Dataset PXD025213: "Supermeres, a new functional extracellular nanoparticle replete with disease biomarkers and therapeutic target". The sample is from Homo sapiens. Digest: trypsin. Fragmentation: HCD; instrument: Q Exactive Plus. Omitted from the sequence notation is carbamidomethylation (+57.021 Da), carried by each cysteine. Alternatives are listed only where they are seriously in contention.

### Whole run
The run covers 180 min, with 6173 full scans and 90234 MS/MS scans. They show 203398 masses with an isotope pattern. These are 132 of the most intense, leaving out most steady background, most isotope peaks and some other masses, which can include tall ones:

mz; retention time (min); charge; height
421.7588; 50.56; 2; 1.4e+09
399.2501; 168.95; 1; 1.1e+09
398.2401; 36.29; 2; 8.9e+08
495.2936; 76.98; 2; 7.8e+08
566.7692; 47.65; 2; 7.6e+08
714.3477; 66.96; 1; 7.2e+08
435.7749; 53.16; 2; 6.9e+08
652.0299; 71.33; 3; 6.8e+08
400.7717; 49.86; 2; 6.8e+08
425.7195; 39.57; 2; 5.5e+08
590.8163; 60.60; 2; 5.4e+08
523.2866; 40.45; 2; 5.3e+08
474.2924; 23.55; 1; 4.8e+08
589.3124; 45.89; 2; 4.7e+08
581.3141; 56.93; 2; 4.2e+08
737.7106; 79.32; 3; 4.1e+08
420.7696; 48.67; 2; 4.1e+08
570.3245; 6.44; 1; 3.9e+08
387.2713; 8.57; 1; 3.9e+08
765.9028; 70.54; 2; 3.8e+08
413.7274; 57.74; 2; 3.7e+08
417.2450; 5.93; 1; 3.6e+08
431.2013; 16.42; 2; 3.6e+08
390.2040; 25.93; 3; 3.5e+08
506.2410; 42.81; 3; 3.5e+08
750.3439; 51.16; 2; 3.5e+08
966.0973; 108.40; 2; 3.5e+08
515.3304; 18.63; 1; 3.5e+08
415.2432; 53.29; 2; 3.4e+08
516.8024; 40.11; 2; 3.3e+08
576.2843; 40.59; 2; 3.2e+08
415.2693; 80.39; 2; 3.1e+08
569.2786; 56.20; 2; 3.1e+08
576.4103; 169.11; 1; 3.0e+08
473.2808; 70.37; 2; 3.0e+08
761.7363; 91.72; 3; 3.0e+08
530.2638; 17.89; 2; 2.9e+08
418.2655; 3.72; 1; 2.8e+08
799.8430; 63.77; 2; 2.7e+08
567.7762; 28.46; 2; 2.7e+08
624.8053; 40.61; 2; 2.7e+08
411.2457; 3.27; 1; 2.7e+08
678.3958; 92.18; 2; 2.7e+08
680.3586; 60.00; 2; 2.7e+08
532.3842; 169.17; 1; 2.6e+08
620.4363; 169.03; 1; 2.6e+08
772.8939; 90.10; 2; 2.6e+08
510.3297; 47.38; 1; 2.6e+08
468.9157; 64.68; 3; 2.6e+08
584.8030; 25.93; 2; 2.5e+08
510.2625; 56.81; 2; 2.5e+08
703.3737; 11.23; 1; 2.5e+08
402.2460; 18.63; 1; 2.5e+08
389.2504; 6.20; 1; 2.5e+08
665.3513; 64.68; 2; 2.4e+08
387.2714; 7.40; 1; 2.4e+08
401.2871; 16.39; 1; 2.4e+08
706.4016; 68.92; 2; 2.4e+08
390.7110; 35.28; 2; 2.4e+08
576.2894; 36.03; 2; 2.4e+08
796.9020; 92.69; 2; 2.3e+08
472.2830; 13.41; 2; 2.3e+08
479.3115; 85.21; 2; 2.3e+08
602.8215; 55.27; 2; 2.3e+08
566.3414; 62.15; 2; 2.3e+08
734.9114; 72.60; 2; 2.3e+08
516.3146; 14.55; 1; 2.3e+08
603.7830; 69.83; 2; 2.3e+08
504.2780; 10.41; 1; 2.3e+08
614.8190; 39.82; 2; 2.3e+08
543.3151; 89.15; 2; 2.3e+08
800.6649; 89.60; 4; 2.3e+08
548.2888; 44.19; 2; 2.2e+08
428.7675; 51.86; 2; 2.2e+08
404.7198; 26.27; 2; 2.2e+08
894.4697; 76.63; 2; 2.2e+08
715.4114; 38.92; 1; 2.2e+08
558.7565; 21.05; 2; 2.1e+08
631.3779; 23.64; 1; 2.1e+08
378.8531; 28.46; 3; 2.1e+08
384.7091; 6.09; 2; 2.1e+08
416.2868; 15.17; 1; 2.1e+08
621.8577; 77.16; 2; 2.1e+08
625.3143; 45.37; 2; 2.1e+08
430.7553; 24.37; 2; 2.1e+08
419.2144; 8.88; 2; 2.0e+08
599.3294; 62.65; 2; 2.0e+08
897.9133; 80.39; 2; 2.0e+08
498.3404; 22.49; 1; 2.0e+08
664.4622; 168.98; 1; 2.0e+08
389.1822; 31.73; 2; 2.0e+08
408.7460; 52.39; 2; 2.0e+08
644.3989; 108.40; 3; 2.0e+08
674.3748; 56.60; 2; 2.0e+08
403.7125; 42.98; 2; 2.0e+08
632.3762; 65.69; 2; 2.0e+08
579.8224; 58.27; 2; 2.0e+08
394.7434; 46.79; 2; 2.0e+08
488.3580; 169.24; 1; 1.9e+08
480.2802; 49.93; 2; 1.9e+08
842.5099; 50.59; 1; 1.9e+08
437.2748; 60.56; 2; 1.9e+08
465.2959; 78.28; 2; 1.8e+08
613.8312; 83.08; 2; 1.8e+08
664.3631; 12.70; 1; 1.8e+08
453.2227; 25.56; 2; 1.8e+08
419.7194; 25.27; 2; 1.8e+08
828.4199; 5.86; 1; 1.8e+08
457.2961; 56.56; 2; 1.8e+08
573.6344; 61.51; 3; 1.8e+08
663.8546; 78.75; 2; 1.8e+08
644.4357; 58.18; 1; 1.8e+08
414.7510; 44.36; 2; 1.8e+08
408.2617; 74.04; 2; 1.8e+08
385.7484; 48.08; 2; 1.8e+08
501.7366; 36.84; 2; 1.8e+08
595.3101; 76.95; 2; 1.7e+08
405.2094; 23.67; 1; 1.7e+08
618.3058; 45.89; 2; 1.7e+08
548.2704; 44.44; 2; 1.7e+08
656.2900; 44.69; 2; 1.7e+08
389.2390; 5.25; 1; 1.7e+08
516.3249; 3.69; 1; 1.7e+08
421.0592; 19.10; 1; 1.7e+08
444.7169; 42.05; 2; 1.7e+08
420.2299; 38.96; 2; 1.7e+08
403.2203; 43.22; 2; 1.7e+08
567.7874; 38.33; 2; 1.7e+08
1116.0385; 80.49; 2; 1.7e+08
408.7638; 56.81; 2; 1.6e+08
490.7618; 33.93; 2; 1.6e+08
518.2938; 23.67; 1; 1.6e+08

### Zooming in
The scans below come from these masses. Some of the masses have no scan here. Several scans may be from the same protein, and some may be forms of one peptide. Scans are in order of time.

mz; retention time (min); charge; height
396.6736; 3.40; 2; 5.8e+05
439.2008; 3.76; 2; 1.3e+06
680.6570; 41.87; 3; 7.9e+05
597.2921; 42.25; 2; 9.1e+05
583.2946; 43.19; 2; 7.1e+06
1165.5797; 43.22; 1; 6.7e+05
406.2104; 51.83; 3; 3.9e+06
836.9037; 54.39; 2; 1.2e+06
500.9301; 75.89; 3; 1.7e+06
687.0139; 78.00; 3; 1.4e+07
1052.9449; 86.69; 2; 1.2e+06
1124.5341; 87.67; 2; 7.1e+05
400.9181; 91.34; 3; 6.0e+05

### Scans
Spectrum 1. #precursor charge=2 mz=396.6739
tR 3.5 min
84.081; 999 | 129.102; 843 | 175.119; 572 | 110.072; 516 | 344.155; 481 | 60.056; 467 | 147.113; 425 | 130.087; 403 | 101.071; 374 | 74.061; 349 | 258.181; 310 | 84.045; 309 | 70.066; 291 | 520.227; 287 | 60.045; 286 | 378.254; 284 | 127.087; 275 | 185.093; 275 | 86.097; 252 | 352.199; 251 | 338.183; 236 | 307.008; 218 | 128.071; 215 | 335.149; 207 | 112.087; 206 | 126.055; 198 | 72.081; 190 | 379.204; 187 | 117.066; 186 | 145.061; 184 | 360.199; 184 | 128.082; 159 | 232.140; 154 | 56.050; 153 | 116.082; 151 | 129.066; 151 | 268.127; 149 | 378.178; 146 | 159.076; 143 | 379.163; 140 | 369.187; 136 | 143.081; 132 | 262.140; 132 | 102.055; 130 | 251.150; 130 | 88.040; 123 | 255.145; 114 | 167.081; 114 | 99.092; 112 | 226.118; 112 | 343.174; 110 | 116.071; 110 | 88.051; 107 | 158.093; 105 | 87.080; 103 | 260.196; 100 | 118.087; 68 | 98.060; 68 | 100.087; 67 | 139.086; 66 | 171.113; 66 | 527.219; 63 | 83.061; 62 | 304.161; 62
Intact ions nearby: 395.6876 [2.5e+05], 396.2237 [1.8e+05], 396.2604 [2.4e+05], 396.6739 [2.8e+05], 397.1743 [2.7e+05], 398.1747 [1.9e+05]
Possible peptides: {"SGQCQGR": "90%"}
Ions assigned: 60.045: a1, 84.045: imm. Q-17, 101.071: imm. Q, 112.087: imm. R-17, 117.066: a2, 145.061: b2, 158.093: y1-17, 175.119: y1, 232.140: y2, 343.174: y3-17, 360.199: y3, 520.227: y4

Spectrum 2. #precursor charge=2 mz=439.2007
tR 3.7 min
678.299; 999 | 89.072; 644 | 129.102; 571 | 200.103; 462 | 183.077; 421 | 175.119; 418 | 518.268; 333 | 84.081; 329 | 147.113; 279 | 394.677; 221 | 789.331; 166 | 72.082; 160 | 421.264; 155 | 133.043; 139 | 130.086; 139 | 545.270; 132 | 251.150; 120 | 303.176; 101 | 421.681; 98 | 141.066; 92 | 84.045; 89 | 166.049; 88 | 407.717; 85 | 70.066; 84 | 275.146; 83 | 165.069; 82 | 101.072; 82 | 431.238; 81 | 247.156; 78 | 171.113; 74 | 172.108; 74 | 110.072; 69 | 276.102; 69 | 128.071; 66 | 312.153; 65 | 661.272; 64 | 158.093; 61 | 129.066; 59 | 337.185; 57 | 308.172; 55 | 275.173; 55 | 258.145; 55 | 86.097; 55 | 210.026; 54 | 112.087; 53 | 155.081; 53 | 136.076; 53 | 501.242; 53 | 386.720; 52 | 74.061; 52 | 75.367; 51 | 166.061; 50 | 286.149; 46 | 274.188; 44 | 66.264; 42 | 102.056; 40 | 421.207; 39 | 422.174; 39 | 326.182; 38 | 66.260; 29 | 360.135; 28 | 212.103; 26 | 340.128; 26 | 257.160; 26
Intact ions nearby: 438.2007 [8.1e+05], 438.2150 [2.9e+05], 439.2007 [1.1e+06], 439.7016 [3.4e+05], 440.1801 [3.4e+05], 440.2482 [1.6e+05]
Possible peptides: {"AQCSQQR": "98%"}
Ions assigned: 84.045: imm. Q-17, 101.072: imm. Q, 112.087: imm. R-17, 133.043: imm. C(cam), 158.093: y1-17, 172.108: a2, 175.119: y1, 183.077: b2-17, 200.103: b2, 286.149: y2-17, 303.176: y2, 360.135: b3, 394.677: y6-18^2, 431.238: y3, 501.242: y4-17, 518.268: y4, 661.272: y5-17, 678.299: y5, 789.331: y6-17

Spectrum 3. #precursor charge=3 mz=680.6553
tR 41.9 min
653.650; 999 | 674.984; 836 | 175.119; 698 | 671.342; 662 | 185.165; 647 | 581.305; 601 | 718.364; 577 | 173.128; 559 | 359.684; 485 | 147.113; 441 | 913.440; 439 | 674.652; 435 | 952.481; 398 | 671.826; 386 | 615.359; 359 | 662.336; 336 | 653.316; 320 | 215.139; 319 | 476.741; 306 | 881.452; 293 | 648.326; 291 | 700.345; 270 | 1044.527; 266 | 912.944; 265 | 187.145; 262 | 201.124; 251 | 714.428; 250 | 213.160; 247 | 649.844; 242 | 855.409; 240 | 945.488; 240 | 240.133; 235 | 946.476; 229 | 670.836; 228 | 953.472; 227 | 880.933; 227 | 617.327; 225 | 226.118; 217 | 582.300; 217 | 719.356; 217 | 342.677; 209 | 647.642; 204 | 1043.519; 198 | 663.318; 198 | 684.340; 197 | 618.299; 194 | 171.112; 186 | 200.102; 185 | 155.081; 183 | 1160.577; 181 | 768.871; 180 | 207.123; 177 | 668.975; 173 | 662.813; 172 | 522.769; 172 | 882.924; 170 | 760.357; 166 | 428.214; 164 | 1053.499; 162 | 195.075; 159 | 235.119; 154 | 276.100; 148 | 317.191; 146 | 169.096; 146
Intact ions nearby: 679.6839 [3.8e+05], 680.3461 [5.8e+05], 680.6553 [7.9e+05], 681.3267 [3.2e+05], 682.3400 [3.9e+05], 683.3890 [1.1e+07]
Possible peptides: {"QM(ox)LDHFQATPHHGVYSR": "99%"}
Ions assigned: 175.119: y1, 276.100: b2, 359.684: y6^2, 428.214: y7^2, 476.741: y8^2, 581.305: y5, 618.299: y11-17^2, 674.652: parent-18^3, 674.984: parent-17^3, 700.345: y12^2, 718.364: y6, 760.357: y13-17^2, 768.871: y13^2, 855.409: y7, 882.924: y15^2, 952.481: y8

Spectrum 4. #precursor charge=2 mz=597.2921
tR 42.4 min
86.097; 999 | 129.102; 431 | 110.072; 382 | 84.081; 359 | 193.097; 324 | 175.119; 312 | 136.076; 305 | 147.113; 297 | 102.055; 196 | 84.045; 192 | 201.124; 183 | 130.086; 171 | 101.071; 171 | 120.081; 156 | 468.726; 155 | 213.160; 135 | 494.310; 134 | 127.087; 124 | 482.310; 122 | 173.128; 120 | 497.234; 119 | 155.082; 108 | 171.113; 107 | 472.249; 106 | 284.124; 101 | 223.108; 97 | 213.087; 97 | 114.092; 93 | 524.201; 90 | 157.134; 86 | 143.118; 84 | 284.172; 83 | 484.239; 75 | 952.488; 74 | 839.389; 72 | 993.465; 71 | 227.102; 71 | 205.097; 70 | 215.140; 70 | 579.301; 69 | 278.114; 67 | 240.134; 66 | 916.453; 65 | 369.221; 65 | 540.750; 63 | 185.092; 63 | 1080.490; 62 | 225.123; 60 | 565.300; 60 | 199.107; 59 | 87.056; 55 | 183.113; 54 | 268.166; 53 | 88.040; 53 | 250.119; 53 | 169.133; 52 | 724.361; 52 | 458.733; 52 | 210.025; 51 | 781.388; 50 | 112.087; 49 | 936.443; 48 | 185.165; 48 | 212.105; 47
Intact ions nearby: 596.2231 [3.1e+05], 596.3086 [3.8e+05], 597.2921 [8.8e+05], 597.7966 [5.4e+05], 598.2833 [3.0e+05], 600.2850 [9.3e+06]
Possible peptides: {"LSGPDDDPLHK": "99%"}
Ions assigned: 84.081: imm. K-17, 86.097: imm. L/I, 88.040: imm. D, 110.072: imm. H, 129.102: y1-18, 130.086: y1-17, 147.113: y1, 173.128: a2, 183.113: b2-18, 201.124: b2, 240.134: b3-18, 284.172: y2, 468.726: y8^2, 494.310: y4, 497.234: y9^2, 540.750: y10^2, 724.361: y6, 839.389: y7, 936.443: y8, 993.465: y9, 1080.490: y10

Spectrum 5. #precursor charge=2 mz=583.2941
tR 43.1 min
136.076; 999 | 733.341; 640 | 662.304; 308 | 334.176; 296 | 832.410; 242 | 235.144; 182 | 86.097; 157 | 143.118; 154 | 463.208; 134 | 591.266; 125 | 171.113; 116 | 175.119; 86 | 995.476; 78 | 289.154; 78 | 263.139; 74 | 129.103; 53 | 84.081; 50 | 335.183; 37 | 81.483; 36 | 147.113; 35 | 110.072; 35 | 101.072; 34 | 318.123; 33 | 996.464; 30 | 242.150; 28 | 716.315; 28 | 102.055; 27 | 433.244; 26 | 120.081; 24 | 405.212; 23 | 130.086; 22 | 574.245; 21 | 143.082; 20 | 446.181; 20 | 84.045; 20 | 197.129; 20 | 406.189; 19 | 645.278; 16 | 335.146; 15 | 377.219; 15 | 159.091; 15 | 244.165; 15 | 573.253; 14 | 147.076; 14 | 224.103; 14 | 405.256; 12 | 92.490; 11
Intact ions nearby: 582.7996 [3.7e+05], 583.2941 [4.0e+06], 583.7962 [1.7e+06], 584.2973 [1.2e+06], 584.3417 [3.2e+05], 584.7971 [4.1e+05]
Possible peptides: {"GLYVAAQGACR": "99%"}
Ions assigned: 84.045: imm. Q-17, 86.097: imm. L/I, 101.072: imm. Q, 136.076: imm. Y, 143.082: internal AA, 143.118: a2, 171.113: b2, 175.119: y1, 235.144: internal YV-28, 242.150: internal VAA, 263.139: internal YV, 318.123: y2-17, 334.176: b3, 335.146: y2, 405.212: internal YVAA, 406.189: y3, 433.244: b4, 446.181: y4-17, 463.208: y4, 574.245: y5-17, 591.266: y5, 645.278: y6-17, 662.304: y6, 716.315: y7-17, 733.341: y7, 832.410: y8, 995.476: y9

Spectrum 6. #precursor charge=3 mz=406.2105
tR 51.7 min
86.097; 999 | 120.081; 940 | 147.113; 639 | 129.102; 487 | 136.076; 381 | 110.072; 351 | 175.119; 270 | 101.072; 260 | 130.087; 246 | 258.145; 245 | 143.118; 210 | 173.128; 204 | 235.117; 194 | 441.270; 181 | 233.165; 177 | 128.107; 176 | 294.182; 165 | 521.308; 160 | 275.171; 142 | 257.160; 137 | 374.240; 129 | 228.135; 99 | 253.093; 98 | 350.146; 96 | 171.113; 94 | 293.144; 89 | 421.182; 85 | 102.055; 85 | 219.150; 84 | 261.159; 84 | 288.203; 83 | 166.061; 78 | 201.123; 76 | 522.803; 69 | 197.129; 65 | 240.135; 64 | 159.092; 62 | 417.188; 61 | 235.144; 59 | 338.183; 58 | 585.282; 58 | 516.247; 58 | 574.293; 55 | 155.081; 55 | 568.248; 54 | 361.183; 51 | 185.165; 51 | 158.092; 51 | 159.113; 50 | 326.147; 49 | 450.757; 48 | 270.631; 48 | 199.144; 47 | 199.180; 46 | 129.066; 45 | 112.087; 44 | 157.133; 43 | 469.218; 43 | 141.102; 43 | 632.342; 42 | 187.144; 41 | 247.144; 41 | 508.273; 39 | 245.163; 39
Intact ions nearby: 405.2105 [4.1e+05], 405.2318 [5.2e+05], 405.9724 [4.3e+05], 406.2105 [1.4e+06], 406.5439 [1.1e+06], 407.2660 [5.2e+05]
Possible peptides: {"APHDFQFVQK": "99%"}
Ions assigned: 101.072: imm. Q, 110.072: imm. H, 120.081: imm. F, 129.102: y1-18, 130.087: y1-17, 141.102: a2, 147.113: y1, 257.160: y2-18, 258.145: y2-17, 261.159: y4^2, 275.171: y2, 350.146: internal PHD, 374.240: y3, 421.182: b4, 516.247: y8-17^2, 521.308: y4, 568.248: b5, 632.342: y5-17

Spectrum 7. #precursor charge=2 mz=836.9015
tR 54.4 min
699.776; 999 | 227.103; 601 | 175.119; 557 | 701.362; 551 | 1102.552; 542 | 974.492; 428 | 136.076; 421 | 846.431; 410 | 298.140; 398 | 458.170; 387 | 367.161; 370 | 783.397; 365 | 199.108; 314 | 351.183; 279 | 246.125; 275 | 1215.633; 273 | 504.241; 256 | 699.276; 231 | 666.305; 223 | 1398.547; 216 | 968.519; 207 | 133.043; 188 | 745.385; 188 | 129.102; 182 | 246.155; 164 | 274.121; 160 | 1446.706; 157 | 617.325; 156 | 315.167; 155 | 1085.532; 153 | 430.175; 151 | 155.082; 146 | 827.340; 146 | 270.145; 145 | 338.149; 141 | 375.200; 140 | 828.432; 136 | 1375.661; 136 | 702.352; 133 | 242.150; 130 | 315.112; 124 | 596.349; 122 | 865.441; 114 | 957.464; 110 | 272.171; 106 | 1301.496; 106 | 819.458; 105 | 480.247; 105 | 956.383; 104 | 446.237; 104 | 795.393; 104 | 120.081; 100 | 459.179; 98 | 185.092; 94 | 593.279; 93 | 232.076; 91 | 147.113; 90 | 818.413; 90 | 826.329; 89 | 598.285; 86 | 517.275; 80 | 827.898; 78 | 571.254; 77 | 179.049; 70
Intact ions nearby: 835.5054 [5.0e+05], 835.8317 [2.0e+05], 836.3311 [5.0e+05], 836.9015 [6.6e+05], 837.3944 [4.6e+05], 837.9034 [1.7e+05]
Possible peptides: {"(+26)-EAACLQQTQIEEAR": "90%"}
Ions assigned: 133.043: imm. C(cam), 175.119: y1, 199.108: a2, 227.103: b2, 232.076: internal AC, 242.150: internal LQ, 246.125: internal CL-28, 246.155: y2, 270.145: a3, 274.121: internal CL, 298.140: b3, 375.200: y3, 430.175: a4, 458.170: b4, 504.241: y4, 571.254: b5, 617.325: y5, 745.385: y6, 827.898: parent-18^2, 846.431: y7, 957.464: y8-17, 974.492: y8, 1085.532: y9-17, 1102.552: y9, 1215.633: y10, 1375.661: y11, 1446.706: y12

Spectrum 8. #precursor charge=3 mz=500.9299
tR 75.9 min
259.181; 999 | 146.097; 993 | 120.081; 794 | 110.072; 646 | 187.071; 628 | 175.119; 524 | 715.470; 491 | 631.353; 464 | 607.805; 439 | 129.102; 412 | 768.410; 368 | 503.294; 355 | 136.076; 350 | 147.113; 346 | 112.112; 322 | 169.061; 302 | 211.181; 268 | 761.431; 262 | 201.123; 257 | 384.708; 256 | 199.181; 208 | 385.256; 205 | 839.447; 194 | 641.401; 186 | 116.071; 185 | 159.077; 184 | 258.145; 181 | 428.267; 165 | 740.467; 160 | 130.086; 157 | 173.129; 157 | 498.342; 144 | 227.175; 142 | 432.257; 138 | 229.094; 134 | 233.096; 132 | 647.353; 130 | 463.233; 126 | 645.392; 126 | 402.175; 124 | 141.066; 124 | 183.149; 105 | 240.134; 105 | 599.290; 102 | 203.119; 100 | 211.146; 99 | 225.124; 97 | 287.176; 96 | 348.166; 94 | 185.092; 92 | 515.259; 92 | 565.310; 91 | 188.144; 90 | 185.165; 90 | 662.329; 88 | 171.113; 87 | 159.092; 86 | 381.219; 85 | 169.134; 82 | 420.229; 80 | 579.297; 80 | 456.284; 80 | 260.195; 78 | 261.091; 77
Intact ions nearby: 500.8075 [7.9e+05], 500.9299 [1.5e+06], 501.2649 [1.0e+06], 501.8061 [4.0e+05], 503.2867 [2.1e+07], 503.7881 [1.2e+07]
Possible peptides: {"FQVQKHSWDGLR": "30%"}
Ions assigned: 110.072: imm. H, 120.081: imm. F, 159.092: imm. W, 175.119: y1, 384.708: b6^2, 631.353: b5, 768.410: b6

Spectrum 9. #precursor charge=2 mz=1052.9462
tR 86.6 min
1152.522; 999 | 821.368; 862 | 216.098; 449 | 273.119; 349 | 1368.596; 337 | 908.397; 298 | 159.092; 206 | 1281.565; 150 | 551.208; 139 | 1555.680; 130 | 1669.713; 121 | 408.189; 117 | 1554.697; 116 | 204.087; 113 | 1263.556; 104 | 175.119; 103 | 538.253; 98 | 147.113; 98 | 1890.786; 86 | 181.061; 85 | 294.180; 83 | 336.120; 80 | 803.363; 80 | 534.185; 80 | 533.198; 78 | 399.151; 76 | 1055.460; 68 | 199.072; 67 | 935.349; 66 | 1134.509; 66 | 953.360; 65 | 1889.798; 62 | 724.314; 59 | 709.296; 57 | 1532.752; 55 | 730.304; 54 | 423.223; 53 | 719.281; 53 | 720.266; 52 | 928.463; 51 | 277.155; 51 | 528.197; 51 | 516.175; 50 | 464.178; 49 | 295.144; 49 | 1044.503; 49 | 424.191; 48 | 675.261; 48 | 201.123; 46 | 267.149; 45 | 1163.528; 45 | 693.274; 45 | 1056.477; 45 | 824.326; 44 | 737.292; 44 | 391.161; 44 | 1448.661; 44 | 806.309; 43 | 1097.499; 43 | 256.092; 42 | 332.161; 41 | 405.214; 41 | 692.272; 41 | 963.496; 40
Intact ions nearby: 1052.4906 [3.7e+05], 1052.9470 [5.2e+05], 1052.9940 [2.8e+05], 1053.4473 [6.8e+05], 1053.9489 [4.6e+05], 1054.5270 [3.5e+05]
Possible peptides: {"SQGYDWSEPFSPGEDEFK": "99%"}
Ions assigned: 147.113: y1, 159.092: imm. W, 199.072: b2-17, 216.098: b2, 256.092: b3-17, 273.119: b3, 277.155: y2-17, 294.180: y2, 332.161: internal PFS, 336.120: internal GYD, 399.151: internal PGED, 405.214: y3-18, 423.223: y3, 464.178: internal QGYD, 528.197: internal PGEDE, 533.198: b5-18, 534.185: b5-17, 538.253: y4, 551.208: b5, 675.261: internal PGEDEF, 709.296: a6, 719.281: b6-18, 720.266: b6-17, 724.314: y6, 737.292: b6, 803.363: y7-18, 806.309: b7-18, 821.368: y7, 824.326: b7, 908.397: y8, 935.349: b8-18, 953.360: b8, 1055.460: y9, 1134.509: y10-18, 1152.522: y10, 1263.556: y11-18, 1281.565: y11, 1368.596: y12, 1554.697: y13, 1669.713: y14, 1889.798: y16, 1890.786: y16+i

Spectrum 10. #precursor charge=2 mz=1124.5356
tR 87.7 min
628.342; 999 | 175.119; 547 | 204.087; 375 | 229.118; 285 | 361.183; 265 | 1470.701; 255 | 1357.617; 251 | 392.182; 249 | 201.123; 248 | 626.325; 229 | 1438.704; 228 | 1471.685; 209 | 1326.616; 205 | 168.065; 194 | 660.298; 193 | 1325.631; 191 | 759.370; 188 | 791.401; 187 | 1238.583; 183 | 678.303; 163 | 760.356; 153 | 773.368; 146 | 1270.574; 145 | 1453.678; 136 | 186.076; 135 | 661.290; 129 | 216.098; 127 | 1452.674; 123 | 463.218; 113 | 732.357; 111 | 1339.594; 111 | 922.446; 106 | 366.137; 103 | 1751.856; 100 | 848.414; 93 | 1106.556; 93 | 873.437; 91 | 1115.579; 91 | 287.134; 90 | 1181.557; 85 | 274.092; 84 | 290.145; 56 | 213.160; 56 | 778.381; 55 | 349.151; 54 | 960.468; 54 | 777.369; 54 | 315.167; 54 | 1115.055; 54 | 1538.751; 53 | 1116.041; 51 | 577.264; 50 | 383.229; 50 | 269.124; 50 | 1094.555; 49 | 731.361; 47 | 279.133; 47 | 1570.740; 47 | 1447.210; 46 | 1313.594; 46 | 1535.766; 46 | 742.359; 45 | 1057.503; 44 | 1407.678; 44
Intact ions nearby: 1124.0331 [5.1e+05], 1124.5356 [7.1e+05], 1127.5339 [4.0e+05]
Possible peptides: {"YVM(ox)SWIKPGM(ox)TMIEICEK": "90%"}
Ions assigned: 660.298: y5-18, 661.290: y5-17, 678.303: y5, 777.369: b13-17^2, 791.401: y6, 922.446: y7, 1326.616: b11, 1452.674: y12, 1453.678: y12+i, 1570.740: b13, 1751.856: y14

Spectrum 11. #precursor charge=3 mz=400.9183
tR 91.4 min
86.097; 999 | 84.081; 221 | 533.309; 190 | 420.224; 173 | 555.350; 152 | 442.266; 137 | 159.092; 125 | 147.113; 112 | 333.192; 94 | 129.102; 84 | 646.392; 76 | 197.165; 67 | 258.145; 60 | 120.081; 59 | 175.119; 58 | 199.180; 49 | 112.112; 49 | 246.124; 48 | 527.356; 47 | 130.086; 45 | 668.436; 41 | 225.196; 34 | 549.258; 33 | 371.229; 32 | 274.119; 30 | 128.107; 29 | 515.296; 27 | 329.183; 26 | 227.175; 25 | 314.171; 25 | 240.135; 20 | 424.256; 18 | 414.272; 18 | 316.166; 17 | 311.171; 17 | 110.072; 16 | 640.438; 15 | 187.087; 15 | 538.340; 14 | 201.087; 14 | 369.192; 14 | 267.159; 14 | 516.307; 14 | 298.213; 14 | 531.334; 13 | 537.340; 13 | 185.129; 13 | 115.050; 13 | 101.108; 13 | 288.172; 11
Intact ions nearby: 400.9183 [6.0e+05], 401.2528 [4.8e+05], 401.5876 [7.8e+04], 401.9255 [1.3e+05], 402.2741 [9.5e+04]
Possible peptides: {"KEALLLLSWK": "99%"}
Ions assigned: 84.081: imm. K-17, 86.097: imm. L/I, 101.108: a1, 129.102: y1-18, 130.086: y1-17, 147.113: y1, 159.092: imm. W, 185.129: internal AL, 199.180: internal LL-28, 201.087: internal EA, 227.175: internal LL, 240.135: b2-18, 246.124: internal SW-28, 258.145: b2, 267.159: y4^2, 274.119: internal SW, 298.213: internal ALL, 311.171: b3-18, 314.171: internal EAL, 316.166: y2-17, 329.183: b3, 333.192: y2, 414.272: a4, 420.224: y3, 424.256: b4-18, 442.266: b4, 515.296: y4-18, 527.356: a5, 533.309: y4, 537.340: b5-18, 555.350: b5, 640.438: a6, 646.392: y5, 668.436: b6

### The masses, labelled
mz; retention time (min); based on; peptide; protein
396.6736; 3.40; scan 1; SGQCQGR; AGRN
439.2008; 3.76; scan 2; AQCSQQR; AGRN
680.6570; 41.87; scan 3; QM(ox)LDHFQATPHHGVYSR; DPP9
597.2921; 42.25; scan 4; LSGPDDDPLHK; DPP9
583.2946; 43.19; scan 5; GLYVAAQGACR; AGRN
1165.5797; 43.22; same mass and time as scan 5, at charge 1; GLYVAAQGACR; AGRN
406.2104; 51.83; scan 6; APHDFQFVQK; DPP9
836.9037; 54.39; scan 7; (+26)-EAACLQQTQIEEAR; AGRN
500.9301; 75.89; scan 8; FQVQKHSWDGLR (only a guess); DPP9, if the peptide is right
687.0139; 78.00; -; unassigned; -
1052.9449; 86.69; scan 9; SQGYDWSEPFSPGEDEFK; DPP9
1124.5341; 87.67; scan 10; YVM(ox)SWIKPGM(ox)TMIEICEK; METAP2
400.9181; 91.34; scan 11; KEALLLLSWK; DPP9

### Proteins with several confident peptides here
- Scans 1, 2, 5 and 7: 4 peptides of Agrin (AGRN, O00468). These scans cover residues 226-232, 386-392, 647-660 and 741-751 of its 2068 residues.
- Scans 3, 4, 6, 9 and 11: 5 peptides of Dipeptidyl peptidase 9 (DPP9, Q86TI2). These scans cover residues 52-61, 97-123, 463-480 and 577-587 of its 863 residues. Scan 8 may belong here too.